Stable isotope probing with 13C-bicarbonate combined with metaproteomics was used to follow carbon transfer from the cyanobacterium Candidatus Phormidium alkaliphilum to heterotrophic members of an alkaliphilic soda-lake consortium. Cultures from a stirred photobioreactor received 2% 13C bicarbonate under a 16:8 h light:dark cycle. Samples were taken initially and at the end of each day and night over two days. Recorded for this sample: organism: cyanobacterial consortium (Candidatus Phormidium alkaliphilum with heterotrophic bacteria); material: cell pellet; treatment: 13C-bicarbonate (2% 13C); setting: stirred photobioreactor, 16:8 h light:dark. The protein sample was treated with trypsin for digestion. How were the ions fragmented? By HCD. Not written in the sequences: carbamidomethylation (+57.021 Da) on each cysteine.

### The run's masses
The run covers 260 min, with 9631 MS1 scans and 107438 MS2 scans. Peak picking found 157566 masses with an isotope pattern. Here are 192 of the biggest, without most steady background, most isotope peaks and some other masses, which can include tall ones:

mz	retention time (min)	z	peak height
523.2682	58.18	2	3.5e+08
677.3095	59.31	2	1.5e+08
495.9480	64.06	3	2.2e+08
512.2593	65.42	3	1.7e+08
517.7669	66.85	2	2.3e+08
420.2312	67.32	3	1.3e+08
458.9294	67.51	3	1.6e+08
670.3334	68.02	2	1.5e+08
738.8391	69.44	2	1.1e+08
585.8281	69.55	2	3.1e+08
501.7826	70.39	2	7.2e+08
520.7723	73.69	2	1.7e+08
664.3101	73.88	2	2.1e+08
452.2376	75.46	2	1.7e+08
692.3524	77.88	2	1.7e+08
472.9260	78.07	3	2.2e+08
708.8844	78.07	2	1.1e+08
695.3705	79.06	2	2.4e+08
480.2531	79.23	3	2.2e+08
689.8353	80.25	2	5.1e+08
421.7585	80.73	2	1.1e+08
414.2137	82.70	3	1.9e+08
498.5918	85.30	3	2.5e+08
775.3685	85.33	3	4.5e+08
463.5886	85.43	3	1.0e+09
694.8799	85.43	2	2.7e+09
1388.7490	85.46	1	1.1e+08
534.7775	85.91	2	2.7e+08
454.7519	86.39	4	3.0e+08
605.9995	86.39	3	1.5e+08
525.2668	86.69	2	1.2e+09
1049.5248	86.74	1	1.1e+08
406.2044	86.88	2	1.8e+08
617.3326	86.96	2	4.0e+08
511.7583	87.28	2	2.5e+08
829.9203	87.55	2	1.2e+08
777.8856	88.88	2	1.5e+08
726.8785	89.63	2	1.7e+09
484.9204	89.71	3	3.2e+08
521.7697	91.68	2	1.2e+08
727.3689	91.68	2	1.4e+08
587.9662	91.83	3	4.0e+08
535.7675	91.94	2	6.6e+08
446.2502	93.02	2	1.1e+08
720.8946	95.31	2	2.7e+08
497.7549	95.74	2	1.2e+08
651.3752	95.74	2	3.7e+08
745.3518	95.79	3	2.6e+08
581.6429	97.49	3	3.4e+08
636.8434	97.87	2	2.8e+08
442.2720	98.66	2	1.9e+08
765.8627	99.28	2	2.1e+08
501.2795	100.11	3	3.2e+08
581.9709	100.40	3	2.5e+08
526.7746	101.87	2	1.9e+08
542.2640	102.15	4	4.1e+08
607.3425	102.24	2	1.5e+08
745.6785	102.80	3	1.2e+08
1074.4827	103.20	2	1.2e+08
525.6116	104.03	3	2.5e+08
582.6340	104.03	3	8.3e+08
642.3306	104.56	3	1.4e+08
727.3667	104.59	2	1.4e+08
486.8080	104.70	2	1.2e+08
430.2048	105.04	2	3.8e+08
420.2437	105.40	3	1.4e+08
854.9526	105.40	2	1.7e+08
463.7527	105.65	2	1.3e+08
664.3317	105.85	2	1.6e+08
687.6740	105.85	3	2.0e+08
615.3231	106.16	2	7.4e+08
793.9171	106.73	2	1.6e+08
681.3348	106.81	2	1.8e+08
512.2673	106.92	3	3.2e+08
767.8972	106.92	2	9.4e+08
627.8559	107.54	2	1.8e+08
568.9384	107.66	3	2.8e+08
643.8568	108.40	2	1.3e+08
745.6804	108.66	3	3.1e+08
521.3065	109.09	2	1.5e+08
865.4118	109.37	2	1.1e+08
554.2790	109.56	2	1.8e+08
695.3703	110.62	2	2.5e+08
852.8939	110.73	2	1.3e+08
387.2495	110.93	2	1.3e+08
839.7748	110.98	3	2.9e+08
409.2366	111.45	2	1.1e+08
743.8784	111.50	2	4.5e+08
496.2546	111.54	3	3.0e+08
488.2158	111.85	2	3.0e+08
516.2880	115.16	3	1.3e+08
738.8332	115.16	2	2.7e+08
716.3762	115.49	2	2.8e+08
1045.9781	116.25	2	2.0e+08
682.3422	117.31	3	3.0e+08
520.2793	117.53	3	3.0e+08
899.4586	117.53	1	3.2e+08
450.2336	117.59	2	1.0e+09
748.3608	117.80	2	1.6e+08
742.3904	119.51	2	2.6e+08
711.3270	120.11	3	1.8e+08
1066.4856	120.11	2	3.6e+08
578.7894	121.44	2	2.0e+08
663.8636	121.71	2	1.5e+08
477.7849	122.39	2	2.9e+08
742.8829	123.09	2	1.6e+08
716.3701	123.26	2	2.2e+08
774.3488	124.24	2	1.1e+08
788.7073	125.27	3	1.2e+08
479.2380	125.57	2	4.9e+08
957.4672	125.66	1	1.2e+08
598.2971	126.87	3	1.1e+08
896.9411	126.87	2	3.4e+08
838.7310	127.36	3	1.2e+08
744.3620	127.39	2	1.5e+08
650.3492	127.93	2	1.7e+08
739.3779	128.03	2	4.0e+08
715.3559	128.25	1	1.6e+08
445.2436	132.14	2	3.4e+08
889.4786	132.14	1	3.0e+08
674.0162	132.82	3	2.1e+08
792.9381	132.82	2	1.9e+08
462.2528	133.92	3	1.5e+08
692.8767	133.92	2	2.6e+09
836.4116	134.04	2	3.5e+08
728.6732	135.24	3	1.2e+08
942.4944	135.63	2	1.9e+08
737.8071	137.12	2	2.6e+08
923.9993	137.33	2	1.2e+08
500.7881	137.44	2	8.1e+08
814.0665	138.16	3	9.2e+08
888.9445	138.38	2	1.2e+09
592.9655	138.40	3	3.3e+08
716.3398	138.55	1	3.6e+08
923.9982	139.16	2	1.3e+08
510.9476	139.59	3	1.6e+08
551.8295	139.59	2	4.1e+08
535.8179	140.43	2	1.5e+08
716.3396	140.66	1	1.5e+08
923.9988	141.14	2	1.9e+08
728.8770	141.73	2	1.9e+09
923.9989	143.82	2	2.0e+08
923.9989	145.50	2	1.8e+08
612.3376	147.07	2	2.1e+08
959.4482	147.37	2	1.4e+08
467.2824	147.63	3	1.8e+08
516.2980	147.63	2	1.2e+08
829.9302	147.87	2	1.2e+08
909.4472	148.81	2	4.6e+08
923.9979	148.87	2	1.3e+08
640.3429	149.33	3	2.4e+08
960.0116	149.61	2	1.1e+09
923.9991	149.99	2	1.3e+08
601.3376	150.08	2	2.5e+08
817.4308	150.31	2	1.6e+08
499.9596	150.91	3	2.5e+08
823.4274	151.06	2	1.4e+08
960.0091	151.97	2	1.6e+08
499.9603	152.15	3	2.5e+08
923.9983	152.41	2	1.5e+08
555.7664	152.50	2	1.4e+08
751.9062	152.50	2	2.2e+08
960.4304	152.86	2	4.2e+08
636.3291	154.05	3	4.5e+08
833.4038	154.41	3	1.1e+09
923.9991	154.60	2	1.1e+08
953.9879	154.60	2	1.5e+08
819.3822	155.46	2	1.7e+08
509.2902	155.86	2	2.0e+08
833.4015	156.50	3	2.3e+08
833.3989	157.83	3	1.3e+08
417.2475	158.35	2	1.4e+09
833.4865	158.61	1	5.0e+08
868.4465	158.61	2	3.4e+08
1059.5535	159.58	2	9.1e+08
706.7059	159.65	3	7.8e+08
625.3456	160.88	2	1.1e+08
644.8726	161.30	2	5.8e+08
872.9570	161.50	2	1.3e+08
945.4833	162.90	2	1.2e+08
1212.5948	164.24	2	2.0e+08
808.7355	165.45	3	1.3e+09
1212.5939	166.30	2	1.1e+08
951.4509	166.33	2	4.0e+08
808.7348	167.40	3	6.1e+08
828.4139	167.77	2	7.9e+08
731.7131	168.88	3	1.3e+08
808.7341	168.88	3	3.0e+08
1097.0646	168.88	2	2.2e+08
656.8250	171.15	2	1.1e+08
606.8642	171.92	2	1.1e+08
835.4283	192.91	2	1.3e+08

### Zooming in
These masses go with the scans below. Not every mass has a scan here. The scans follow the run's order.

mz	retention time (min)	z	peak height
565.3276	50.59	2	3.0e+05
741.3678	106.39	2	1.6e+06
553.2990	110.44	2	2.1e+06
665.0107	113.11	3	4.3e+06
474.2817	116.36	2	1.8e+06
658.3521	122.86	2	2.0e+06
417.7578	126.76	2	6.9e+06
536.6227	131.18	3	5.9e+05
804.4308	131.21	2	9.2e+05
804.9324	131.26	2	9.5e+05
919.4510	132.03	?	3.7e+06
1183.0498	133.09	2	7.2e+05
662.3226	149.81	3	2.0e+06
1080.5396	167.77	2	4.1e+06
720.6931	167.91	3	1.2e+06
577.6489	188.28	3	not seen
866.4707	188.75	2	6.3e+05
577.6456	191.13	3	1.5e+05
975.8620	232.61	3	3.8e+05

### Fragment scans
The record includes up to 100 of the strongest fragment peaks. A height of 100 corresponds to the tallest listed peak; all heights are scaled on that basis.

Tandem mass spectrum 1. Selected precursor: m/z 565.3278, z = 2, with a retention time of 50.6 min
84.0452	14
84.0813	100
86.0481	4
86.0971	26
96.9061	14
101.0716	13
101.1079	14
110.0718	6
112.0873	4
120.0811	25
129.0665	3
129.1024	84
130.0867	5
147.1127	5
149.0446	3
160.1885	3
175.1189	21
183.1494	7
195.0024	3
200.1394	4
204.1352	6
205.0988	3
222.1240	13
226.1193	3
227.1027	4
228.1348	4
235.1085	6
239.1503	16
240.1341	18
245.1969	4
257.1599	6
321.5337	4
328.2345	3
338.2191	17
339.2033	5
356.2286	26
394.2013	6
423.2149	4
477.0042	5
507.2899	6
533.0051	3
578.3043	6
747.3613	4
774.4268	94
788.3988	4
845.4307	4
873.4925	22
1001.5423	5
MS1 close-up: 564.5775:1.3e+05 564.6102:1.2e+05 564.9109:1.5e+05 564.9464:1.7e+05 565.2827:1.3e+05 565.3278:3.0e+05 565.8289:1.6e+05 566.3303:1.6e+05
Candidate: KQVPVFQQR
Confidence: near certain, 99%
Identified fragments: 84.08 Imm-K-NH3; 774.43 y6; 356.23 b3; 120.08 Imm-F; 873.49 y7; 175.12 y1; 240.13 b2-NH3; 338.22 b3-H2O; 239.15 b2-H2O; 84.05 Imm-Q-NH3; 101.11 a1; 101.07 Imm-Q; 257.16 b2; 578.30 y4; 1001.54 y8; 339.20 b3-NH3; 200.14 internal QV-CO; 112.09 Imm-R-NH3; 228.13 internal QV; 328.23 a3

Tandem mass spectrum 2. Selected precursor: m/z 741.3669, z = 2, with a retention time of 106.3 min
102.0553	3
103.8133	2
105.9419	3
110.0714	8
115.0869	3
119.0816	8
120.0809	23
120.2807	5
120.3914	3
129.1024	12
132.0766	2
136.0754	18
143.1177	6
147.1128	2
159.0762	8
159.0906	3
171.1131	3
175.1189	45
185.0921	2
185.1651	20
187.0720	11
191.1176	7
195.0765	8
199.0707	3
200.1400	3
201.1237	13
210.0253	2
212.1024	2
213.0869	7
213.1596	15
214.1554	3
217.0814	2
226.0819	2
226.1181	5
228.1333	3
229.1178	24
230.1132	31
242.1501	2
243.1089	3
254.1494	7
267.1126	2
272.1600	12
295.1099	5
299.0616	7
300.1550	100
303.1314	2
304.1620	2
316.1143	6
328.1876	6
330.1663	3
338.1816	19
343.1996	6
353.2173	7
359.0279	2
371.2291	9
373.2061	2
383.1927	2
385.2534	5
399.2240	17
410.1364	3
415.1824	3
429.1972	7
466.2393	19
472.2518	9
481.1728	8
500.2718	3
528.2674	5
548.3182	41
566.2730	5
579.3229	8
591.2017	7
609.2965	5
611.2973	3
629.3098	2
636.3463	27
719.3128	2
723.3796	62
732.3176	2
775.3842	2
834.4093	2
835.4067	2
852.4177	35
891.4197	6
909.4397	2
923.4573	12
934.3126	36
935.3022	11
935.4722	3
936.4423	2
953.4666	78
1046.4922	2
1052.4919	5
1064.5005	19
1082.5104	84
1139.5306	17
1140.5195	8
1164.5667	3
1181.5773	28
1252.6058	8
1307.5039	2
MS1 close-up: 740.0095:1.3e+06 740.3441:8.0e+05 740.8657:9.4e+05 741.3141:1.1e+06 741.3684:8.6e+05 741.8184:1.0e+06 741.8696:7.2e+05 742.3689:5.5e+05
Candidate: TQISEGGSISEAFR
Confidence: very likely, 90%
Identified fragments: 175.12 y1; 230.11 b2; 120.08 Imm-F; 1139.53 y11; 923.46 y9; 1252.61 y12; 213.09 b2-NH3; 343.20 b3; 1052.49 y10; 609.30 y5; 102.06 Imm-E; 212.10 b2-H2O

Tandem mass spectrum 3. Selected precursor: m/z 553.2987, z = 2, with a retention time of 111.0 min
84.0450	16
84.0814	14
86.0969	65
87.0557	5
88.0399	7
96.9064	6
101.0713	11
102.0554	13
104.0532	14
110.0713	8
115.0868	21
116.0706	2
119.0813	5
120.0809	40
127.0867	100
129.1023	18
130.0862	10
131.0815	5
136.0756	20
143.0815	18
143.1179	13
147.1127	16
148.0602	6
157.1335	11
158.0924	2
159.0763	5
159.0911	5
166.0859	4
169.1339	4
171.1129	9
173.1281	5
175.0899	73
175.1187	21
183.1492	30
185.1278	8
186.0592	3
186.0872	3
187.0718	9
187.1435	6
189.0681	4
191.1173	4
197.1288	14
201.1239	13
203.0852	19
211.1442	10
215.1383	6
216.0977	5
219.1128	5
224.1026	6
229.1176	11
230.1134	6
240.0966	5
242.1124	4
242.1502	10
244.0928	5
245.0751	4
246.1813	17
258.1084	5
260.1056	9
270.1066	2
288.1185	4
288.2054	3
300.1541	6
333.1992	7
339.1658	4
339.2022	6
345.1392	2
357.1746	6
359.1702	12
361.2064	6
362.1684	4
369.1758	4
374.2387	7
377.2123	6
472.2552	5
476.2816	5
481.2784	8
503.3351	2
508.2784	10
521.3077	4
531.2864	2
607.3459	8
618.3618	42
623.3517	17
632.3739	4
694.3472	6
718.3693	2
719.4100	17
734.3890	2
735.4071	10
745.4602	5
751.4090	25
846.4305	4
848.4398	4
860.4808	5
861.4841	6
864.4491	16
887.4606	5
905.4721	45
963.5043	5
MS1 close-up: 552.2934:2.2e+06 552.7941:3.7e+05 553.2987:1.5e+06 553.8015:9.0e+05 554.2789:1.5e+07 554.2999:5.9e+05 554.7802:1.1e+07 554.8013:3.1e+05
Candidate: AAVEQVFDVK
Confidence: near certain, 99%
Identified fragments: 120.08 Imm-F; 115.09 a2; 129.10 y1-H2O; 143.08 b2; 246.18 y2; 147.11 y1; 864.45 y7; 84.05 Imm-E-H2O; 84.08 Imm-K-NH3; 102.06 Imm-E; 101.07 Imm-Q; 130.09 y1-NH3; 242.15 b3; 508.28 y4; 735.41 y6; 607.35 y5; 88.04 Imm-D; 361.21 y3; 963.50 y8; 846.43 y7-H2O; 718.37 y6-NH3
Apparently also in the isolation window: AMGETPFNLK, charge 2, m/z 554.28; its peaks: 203.09 b2; 260.11 b3; 374.24 y3; 521.31 y4; 618.36 y5; 719.41 y6; 905.47 y8

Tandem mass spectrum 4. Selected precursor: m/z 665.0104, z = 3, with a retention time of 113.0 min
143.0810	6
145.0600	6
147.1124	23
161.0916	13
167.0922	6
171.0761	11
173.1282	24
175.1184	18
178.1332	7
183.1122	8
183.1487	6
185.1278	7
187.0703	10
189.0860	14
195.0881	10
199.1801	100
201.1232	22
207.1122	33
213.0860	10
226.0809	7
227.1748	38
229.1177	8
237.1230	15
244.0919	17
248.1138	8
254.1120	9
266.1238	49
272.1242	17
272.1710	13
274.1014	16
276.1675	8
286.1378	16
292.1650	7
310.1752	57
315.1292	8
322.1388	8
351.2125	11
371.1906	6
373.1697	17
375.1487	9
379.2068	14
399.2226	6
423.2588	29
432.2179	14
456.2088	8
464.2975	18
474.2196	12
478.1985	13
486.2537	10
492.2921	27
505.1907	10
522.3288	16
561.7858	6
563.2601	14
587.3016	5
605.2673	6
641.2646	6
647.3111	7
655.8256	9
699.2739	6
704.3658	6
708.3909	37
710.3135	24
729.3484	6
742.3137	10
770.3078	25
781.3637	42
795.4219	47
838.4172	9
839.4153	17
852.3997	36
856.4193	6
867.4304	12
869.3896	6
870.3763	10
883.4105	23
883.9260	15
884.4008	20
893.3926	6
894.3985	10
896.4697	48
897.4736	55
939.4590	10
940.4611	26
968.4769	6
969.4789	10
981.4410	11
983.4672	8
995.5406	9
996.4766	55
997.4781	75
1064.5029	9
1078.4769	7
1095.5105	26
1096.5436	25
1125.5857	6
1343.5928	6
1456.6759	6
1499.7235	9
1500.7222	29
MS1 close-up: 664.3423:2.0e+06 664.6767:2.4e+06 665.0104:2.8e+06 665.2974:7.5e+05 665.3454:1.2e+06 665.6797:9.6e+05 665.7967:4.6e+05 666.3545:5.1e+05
Candidate: ILAGHPDYEVTSGEVIYK at M+2
Confidence: near certain, 99%
Identified fragments: 199.18 a2; 997.48 b9 M+1; 310.18 y2; 897.47 y8 M+1; 996.48 b9; 266.12 internal AGH; 896.47 y8; 795.42 y7; 227.17 b2; 708.39 y6; 1500.72 y13 M+1; 423.26 y3; 492.29 b5; 147.11 y1; 464.30 a5; 373.17 internal SGEV; 522.33 y4; 274.10 internal SGE; 286.14 internal GEV; 379.21 internal LAGH; 867.43 b8; 969.48 a9 M+1; 505.19 internal PDYE; 939.46 y17++; 995.54 y9; 375.15 internal TSGE; 1499.72 y13; 292.17 y2-H2O; 968.48 a9; 399.22 internal GEVI; 704.37 b7

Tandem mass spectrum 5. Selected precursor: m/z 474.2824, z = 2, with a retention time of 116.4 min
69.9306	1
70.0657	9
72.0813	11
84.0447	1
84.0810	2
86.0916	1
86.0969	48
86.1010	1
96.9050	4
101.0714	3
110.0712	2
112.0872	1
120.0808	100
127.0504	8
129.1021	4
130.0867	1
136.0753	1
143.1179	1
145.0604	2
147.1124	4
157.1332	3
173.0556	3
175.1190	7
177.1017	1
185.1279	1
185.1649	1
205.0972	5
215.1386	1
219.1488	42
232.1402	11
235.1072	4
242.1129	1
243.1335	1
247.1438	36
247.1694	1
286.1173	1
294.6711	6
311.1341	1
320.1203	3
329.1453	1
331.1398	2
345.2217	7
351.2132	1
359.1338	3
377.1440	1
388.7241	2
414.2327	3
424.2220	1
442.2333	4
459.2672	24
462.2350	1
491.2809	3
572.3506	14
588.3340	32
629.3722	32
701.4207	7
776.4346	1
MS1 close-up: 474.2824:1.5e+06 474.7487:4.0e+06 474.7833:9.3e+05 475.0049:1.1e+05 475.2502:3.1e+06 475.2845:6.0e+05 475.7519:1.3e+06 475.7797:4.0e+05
Candidate: FVIPGSSIK
Confidence: toss-up, 45%
Alternative assignments: FVIPGSSLK (toss-up, 45%)
I/L variants: identical fragment masses.
Identified fragments under the best match: 120.08 Imm-F; 86.10 Imm-L/I; 219.15 a2; 247.14 b2; 588.33 y6; 72.08 Imm-V; 70.07 Imm-P; 127.05 internal GS-H2O; 701.42 y7; 294.67 y6++; 129.10 y1-H2O; 147.11 y1; 491.28 y5; 84.08 Imm-K-NH3; 145.06 internal GS; 329.15 internal PGSS; 242.11 internal PGS; 130.09 y1-NH3; 351.21 y7++
Apparently also in the isolation window: GDFGLNIGR, charge 2, m/z 474.75; its peaks: 173.06 b2; 175.12 y1; 232.14 y2; 345.22 y3; 377.14 b4; 459.27 y4; 572.35 y5; 629.37 y6

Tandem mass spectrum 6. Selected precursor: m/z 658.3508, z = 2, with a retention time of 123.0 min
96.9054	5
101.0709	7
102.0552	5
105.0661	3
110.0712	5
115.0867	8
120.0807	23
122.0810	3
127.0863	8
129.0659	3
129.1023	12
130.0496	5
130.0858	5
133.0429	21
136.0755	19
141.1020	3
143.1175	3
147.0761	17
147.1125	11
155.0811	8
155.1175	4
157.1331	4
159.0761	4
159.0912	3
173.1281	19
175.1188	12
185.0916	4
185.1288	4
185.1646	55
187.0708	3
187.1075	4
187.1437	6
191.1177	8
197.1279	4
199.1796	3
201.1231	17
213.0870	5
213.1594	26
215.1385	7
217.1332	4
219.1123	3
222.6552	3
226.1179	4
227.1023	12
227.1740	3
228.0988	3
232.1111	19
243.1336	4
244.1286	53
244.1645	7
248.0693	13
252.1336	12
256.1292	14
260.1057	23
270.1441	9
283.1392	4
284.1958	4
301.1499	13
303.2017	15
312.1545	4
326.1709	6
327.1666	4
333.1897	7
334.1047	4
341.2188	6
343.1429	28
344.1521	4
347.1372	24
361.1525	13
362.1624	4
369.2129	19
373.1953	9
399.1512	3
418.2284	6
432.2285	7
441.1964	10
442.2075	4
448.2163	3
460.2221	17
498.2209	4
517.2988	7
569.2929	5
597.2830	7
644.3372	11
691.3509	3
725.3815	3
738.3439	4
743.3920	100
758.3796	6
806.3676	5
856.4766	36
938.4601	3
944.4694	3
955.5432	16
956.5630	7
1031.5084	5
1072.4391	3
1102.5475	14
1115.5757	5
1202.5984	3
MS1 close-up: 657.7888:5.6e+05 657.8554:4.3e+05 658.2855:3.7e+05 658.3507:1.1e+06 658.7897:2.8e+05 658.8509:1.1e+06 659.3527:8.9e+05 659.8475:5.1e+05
Candidate: unassigned

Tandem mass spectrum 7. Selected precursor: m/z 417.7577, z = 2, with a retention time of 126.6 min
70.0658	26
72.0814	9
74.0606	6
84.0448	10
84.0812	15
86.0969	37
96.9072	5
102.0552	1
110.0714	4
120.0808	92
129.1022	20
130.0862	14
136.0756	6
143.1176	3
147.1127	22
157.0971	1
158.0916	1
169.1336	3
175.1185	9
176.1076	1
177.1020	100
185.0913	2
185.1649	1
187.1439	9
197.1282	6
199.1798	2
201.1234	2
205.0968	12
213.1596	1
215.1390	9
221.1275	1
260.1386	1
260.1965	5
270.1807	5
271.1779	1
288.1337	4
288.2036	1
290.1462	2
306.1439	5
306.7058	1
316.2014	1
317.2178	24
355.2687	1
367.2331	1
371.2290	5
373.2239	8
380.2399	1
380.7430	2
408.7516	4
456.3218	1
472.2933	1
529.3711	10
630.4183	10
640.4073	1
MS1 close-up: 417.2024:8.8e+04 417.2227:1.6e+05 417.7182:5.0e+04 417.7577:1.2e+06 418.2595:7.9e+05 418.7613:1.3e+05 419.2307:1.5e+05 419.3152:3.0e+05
Candidate: GFTLVGLK
Confidence: near certain, 99%
Identified fragments: 177.10 a2; 120.08 Imm-F; 86.10 Imm-L/I; 317.22 y3; 147.11 y1; 129.10 y1-H2O; 84.08 Imm-K-NH3; 130.09 y1-NH3; 205.10 b2; 630.42 y6; 529.37 y5; 72.08 Imm-V; 215.14 internal TL; 187.14 internal TL-CO; 74.06 Imm-T; 197.13 internal TL-H2O; 260.20 y2; 306.14 b3; 270.18 internal LVG; 371.23 internal TLVG; 408.75 precursor-H2O++; 288.13 b3-H2O; 306.71 y6-H2O++; 185.16 internal LV-CO; 213.16 internal LV; 380.24 y7-H2O++; 157.10 internal VG

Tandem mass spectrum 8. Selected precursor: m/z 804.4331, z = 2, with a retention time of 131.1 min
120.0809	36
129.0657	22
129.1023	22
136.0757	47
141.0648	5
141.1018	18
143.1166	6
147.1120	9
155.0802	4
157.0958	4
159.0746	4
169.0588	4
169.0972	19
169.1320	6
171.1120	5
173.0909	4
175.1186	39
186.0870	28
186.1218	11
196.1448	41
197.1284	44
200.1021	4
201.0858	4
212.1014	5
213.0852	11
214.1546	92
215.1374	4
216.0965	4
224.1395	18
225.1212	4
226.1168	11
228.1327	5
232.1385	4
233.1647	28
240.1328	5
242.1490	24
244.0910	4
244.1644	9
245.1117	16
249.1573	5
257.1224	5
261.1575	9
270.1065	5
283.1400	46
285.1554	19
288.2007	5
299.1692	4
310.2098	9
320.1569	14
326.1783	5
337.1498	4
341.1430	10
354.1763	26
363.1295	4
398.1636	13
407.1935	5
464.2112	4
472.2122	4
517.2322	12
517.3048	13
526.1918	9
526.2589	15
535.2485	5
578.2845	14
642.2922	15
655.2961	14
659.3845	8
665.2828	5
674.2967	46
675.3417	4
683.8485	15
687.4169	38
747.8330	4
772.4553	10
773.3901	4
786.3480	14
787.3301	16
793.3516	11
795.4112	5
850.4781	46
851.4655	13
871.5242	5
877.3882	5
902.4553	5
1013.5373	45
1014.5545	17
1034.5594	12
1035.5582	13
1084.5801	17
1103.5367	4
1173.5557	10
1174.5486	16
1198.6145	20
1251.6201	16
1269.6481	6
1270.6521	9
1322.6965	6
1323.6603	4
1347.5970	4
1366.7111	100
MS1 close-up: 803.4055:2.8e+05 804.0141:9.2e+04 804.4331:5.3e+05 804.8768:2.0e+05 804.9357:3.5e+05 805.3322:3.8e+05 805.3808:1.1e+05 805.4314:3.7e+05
Candidate: QIPANAYYGIQTLR
Confidence: near certain, 99%
Identified fragments: 1366.71 y12; 214.15 a2; 136.08 Imm-Y; 850.48 y7; 283.14 internal PAN; 1013.54 y8; 175.12 y1; 687.42 y6; 354.18 internal PANA; 242.15 b2; 1198.61 y10; 224.14 b2-H2O; 1084.58 y9; 683.85 y12++; 578.28 b6-NH3; 517.30 y4; 1270.65 y11 M+1; 1269.65 y11; 795.41 precursor-H2O++; 257.12 internal ANA; 288.20 y2; 225.12 b2-NH3; 675.34 y12-NH3++; 299.17 internal GIQ

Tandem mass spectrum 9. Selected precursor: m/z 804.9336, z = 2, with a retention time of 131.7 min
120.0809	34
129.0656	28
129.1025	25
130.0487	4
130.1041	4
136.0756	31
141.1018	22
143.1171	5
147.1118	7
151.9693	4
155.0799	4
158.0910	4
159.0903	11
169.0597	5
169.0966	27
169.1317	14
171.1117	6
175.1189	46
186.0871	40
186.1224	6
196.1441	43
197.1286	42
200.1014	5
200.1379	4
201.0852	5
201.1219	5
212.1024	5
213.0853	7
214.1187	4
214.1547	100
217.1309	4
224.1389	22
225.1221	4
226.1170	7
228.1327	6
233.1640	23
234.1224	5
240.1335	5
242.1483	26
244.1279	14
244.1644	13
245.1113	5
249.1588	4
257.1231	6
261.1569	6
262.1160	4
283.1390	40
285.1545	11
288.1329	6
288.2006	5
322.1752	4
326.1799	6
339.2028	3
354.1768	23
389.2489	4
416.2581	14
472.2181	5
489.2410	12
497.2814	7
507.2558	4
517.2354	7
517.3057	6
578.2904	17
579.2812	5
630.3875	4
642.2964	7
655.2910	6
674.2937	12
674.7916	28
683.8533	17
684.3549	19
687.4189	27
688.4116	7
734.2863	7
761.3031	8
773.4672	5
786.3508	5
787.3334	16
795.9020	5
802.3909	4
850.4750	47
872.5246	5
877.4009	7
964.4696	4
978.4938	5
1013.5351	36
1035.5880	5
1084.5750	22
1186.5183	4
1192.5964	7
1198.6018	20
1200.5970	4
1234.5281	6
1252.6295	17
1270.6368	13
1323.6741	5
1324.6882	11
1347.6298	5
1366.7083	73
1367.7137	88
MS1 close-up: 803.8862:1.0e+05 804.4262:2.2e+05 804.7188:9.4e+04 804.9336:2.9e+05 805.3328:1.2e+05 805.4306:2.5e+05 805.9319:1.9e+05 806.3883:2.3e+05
Candidate: QIPANAYYGIQTLR at M+1
Confidence: near certain, 99%
Identified fragments: 214.15 a2; 1367.71 y12 M+1; 1366.71 y12; 850.48 y7; 175.12 y1; 283.14 internal PAN; 1013.54 y8; 136.08 Imm-Y; 687.42 y6; 242.15 b2; 354.18 internal PANA; 224.14 b2-H2O; 1084.58 y9; 1198.60 y10; 684.35 y12++ M+1; 578.29 b6-NH3; 1252.63 y11-NH3; 683.85 y12++; 517.24 internal PANAY; 517.31 y4; 257.12 internal ANA; 288.20 y2; 795.90 precursor-NH3++; 389.25 y3; 225.12 b2-NH3; 630.39 y5; 322.18 b3-NH3; 158.09 y1-NH3; 507.26 b5-NH3; 339.20 b3

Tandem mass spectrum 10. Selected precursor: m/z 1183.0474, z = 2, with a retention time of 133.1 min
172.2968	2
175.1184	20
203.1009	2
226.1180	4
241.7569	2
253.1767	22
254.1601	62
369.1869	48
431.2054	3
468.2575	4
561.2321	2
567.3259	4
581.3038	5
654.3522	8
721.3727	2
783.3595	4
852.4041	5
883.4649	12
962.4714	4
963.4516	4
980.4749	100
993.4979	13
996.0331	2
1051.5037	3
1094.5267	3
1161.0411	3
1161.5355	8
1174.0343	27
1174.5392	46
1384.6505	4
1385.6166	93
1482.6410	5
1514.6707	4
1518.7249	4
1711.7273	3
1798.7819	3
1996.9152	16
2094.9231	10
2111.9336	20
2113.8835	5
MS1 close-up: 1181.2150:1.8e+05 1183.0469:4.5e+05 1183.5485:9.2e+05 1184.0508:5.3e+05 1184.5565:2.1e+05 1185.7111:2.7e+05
Candidate: none found

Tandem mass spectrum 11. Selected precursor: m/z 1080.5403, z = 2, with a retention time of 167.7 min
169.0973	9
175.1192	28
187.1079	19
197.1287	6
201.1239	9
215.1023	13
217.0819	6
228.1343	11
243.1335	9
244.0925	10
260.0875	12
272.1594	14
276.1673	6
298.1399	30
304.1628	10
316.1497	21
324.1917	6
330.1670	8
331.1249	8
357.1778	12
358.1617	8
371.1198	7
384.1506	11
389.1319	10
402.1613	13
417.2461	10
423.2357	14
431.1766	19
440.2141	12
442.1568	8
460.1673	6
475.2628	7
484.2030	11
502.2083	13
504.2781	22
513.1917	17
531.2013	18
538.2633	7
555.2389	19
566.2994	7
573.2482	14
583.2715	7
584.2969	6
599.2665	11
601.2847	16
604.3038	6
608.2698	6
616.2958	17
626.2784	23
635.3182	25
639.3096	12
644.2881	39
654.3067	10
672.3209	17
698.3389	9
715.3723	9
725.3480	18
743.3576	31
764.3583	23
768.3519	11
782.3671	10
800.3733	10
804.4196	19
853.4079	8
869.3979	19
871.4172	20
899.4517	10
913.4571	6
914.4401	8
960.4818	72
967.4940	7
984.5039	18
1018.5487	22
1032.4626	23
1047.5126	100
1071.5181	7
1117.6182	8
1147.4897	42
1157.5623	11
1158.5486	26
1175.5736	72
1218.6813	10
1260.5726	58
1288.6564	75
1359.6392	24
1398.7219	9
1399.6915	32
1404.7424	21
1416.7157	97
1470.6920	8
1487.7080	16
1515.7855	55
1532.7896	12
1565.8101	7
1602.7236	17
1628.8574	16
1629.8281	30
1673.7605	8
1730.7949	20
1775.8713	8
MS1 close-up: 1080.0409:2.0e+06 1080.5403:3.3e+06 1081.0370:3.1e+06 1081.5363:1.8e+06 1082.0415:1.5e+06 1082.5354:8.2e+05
Candidate: AASGDELVQLQSPIDMSLER at M+1
Confidence: near certain, 99%
Identified fragments: 1047.51 y9; 1416.72 y12; 1288.66 y11; 960.48 y8; 1175.57 y10; 1515.79 y13; 644.29 b7; 1399.69 y12-NH3; 743.36 b8; 175.12 y1; 1158.55 y10-NH3; 635.32 y5; 626.28 b7-H2O; 504.28 y4; 871.42 b9; 531.20 b6; 984.50 b10; 725.35 b8-H2O; 513.19 b6-H2O; 616.30 a7; 1628.86 y14; 402.16 b5; 260.09 internal SGD; 228.13 internal VQ; 1157.56 y10-H2O; 384.15 b5-H2O; 389.13 internal SGDE; 417.25 y3; 304.16 y2; 243.13 internal EL; 201.12 internal SL; 331.12 internal ASGD; 358.16 internal DEL; 330.17 internal SLE; 853.41 b9-H2O; 1071.52 precursor-NH3++

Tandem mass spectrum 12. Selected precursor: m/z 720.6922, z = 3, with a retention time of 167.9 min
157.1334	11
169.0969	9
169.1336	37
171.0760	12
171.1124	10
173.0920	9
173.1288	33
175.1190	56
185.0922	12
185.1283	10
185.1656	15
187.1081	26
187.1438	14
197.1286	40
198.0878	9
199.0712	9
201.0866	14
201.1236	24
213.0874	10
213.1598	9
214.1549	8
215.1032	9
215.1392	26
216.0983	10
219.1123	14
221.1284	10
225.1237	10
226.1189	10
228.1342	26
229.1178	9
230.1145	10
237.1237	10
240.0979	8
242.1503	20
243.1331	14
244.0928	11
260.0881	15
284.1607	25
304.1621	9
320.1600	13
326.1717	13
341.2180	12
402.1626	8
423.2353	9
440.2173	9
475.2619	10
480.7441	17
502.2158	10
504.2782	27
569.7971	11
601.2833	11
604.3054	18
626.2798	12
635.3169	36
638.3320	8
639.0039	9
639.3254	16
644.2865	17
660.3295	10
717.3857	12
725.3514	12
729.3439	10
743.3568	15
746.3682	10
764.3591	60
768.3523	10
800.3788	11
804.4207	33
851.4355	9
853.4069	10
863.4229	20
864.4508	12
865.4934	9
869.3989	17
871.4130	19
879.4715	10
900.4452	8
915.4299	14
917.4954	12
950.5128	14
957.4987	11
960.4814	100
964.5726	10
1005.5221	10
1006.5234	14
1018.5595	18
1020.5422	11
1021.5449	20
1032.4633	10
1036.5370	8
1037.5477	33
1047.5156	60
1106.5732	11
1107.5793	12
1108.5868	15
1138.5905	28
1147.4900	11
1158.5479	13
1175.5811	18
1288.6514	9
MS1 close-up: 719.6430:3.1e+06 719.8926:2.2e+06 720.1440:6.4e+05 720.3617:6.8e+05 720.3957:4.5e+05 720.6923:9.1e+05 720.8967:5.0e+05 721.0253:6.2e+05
Candidate: AASGDELVQLQSPIDMSLER at M+1
Confidence: near certain, 99%
Identified fragments: 960.48 y8; 1047.52 y9; 175.12 y1; 635.32 y5; 504.28 y4; 863.42 y7; 871.41 b9; 1175.58 y10; 480.74 y8++; 644.29 b7; 260.09 internal SGD; 743.36 b8; 1158.55 y10-NH3; 326.17 internal PID; 341.22 internal LVQ; 626.28 b7-H2O; 725.35 b8-H2O; 853.41 b9-H2O; 216.10 internal ASG; 230.11 b3; 198.09 internal ASG-H2O; 1288.65 y11; 304.16 y2; 402.16 b5

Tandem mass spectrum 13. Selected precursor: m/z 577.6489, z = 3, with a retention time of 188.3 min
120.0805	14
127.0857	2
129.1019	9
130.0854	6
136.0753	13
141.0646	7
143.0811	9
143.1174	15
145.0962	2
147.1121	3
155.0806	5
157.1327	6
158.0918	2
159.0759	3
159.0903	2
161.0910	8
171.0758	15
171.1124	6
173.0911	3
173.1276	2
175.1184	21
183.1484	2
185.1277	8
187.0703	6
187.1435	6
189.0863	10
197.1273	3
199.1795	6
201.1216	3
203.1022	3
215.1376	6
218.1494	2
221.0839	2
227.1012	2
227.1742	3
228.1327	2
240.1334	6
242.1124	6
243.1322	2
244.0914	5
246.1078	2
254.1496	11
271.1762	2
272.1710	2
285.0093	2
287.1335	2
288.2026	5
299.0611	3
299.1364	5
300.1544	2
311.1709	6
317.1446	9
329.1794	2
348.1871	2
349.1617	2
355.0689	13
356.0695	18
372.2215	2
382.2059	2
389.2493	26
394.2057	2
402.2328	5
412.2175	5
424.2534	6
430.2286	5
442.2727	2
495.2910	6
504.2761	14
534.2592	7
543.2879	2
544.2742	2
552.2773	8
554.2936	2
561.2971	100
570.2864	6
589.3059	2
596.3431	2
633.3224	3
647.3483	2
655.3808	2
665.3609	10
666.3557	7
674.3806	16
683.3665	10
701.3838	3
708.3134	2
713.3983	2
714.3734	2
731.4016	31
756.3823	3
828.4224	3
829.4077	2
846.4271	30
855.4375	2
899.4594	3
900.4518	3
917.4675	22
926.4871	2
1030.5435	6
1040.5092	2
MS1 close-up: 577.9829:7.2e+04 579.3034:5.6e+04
Candidate: STAGIGTLLADGIGDTLR
Confidence: near certain, 99%
Identified fragments: 561.30 y5; 731.40 y7; 846.43 y8; 389.25 y3; 917.47 y9; 175.12 y1; 674.38 y6; 143.12 internal GI-CO; 171.08 b2-H2O; 504.28 y4; 189.09 b2; 683.37 b8-H2O; 317.14 b4; 161.09 a2; 185.13 internal LA; 141.06 internal GT-H2O; 570.29 b7-H2O; 157.13 internal LA-CO; 1030.54 y10; 215.14 internal TL; 199.18 internal LL-CO; 187.14 internal TL-CO; 242.11 b3-H2O; 187.07 internal AD; 171.11 internal GI; 288.20 y2; 155.08 internal TA-H2O; 412.22 b5-H2O; 299.14 b4-H2O; 244.09 internal ADG; 402.23 a5; 430.23 b5; 899.46 y9-H2O; 701.38 b8; 197.13 internal TL-H2O; 828.42 y8-H2O; 159.08 internal GT; 227.17 internal LL; 173.09 internal TA; 271.18 y2-NH3; 543.29 y5-H2O; 300.15 internal LAD; 544.27 y5-NH3; 714.37 y7-NH3; 329.18 y6-NH3++; 158.09 y1-NH3; 145.10 internal TA-CO; 228.13 internal GIG; 713.40 y7-H2O; 372.22 y3-NH3; 829.41 y8-NH3

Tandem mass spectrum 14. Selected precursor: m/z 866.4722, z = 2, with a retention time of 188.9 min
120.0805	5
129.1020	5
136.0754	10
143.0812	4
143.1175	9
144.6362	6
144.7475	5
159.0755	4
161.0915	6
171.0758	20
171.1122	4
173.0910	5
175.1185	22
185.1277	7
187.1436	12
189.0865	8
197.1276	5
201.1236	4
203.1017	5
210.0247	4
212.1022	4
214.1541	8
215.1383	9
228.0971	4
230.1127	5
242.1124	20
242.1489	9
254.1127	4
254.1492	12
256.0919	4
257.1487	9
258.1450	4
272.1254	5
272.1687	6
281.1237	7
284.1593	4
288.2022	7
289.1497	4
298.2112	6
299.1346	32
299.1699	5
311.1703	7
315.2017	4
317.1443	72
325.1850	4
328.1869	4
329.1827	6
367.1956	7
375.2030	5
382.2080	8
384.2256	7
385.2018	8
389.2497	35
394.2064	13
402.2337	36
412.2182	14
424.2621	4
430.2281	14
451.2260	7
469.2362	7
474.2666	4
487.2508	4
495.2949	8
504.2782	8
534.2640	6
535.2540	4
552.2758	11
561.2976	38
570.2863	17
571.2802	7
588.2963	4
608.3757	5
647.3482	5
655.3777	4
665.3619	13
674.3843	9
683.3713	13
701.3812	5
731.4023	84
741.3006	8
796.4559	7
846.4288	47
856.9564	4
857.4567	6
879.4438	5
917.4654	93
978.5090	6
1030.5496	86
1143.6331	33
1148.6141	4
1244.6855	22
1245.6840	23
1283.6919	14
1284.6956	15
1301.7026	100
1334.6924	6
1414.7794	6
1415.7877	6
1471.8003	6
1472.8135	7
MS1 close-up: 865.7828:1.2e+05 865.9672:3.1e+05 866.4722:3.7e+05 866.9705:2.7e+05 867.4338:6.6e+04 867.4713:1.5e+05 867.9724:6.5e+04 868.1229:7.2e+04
Candidate: STAGIGTLLADGIGDTLR at M+1
Confidence: near certain, 99%
Identified fragments: 1301.70 y13; 917.47 y9; 1030.55 y10; 731.40 y7; 317.14 b4; 846.43 y8; 561.30 y5; 402.23 a5; 389.25 y3; 1143.63 y11; 299.13 b4-H2O; 1245.68 y12 M+1; 1244.69 y12; 175.12 y1; 242.11 b3-H2O; 171.08 b2-H2O; 570.29 b7-H2O; 1284.70 y13-H2O M+1; 1283.69 y13-H2O; 412.22 b5-H2O; 430.23 b5; 683.37 b8-H2O; 187.14 internal TL-CO; 143.12 internal GI-CO; 674.38 y6; 242.15 internal AGI; 215.14 internal TL; 189.09 b2; 504.28 y4; 469.24 b6-H2O; 1472.81 y15 M+1; 185.13 internal LA; 796.46 b9-H2O; 288.20 y2; 298.21 internal LLA; 329.18 internal GIGT; 857.46 precursor-NH3++; 1415.79 y14 M+1; 1414.78 y14; 161.09 a2; 1471.80 y15; 299.17 internal AGIG; 701.38 b8; 197.13 internal TL-H2O; 230.11 internal TAG; 173.09 internal TA; 212.10 internal TAG-H2O; 289.15 a4; 487.25 b6; 856.96 precursor-H2O++; 171.11 internal GI; 588.30 b7; 159.08 internal GT

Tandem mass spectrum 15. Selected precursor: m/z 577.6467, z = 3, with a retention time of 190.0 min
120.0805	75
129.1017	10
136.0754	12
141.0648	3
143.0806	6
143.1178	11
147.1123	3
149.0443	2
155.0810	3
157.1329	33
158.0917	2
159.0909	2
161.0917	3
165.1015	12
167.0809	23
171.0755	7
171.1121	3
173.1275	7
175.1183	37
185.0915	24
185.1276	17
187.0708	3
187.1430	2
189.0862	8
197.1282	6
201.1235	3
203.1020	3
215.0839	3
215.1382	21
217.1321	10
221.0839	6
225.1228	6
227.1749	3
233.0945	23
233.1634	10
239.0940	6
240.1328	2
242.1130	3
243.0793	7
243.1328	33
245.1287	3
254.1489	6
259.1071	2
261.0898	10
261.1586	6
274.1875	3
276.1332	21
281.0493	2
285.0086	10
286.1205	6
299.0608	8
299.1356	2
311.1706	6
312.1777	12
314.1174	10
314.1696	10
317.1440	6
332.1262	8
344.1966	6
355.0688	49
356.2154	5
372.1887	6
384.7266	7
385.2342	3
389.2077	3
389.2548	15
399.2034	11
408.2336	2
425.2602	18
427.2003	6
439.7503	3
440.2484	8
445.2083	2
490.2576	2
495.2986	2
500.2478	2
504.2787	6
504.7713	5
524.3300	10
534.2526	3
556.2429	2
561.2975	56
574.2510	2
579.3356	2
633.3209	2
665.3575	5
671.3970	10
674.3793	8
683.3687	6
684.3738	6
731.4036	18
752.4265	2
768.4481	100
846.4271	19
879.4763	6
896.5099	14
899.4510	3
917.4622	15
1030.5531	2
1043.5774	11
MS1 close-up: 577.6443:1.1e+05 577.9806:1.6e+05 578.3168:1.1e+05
Same precursor as scan 13, but 2 min later. Recurring here: that scan's y3, y4, y5, y6, y7, y8, y9 and y10.
Candidate: STAGIGTLLADGIGDTLR
Confidence: near certain, 99%
Identified fragments: 561.30 y5; 175.12 y1; 846.43 y8; 731.40 y7; 389.25 y3; 917.46 y9; 674.38 y6; 189.09 b2; 171.08 b2-H2O; 504.28 y4; 317.14 b4; 683.37 b8-H2O; 242.11 b3-H2O; 899.45 y9-H2O; 161.09 a2; 158.09 y1-NH3; 299.14 b4-H2O; 1030.55 y10

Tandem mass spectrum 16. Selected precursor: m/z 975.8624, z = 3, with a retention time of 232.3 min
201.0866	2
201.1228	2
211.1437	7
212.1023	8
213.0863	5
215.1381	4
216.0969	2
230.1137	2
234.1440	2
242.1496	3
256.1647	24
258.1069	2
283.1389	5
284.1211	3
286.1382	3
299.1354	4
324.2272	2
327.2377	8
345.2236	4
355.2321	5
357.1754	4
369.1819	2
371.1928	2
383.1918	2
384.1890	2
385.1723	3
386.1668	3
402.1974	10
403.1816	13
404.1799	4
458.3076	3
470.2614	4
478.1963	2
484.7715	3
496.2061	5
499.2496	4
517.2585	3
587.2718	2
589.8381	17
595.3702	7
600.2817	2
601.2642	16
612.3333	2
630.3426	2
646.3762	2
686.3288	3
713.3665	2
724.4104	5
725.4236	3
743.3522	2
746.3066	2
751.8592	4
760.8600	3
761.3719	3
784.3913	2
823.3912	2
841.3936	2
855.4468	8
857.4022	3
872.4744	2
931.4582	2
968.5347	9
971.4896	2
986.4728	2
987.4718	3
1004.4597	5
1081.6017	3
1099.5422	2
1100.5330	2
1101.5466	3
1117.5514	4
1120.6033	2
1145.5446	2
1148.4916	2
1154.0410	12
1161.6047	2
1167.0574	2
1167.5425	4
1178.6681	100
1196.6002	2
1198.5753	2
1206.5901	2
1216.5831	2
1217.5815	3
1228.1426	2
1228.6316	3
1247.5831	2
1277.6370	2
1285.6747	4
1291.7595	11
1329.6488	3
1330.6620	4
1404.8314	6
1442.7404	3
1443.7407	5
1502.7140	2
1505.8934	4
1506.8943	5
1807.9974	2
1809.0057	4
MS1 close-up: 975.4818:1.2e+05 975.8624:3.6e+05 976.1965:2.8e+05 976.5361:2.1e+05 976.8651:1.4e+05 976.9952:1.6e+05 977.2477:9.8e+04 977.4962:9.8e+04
Candidate: IAAVDSEGNFLSSQVLIPILMEHLAVR at M+3
Confidence: likely, 65%
Alternative assignments: IAAVDSEGNFLSSQ(+0.98)VLIPILMEHLAVR at M+2 (long shot, 35%)
The 1 Da shift has two readings: isotope or deamidation.
Identified fragments under the best match: 1178.67 y10; 256.16 b3; 589.84 y10++; 1291.76 y11; 402.20 internal SSQV; 968.53 y8; 855.45 y7; 327.24 a4; 595.37 y5; 211.14 internal IP; 1404.83 y12; 1004.46 b10; 724.41 y6; 355.23 b4; 470.26 b5; 1117.55 b11; 345.22 y3; 357.18 internal AAVD; 286.14 internal AVD; 242.15 internal AAV; 484.77 y8++; 458.31 y4; 857.40 b9; 686.33 b7; 1081.60 y9; 987.47 b10-H2O M+1; 201.12 internal LS; 324.23 internal LIP; 646.38 y11++; 1100.53 b11-NH3; 216.10 internal SQ; 743.35 b8; 986.47 b10-H2O; 1099.54 b11-H2O

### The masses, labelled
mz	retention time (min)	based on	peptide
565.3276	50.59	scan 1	KQVPVFQQR
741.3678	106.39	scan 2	TQISEGGSISEAFR
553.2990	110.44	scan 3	AAVEQVFDVK
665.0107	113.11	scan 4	ILAGHPDYEVTSGEVIYK at M+2
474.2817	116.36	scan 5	FVIPGSSIK (I or L uncertain)
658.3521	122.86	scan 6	unknown
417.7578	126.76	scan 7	GFTLVGLK
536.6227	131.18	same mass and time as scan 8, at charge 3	QIPANAYYGIQTLR
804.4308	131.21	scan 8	QIPANAYYGIQTLR
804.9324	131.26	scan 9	QIPANAYYGIQTLR at M+1
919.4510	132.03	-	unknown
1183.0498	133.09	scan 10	unknown
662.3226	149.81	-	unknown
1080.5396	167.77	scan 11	AASGDELVQLQSPIDMSLER at M+1
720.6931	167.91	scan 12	AASGDELVQLQSPIDMSLER at M+1
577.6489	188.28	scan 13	STAGIGTLLADGIGDTLR
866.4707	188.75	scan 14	STAGIGTLLADGIGDTLR at M+1
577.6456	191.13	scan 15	STAGIGTLLADGIGDTLR
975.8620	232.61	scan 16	IAAVDSEGNFLSSQVLIPILMEHLAVR at M+3 (uncertain)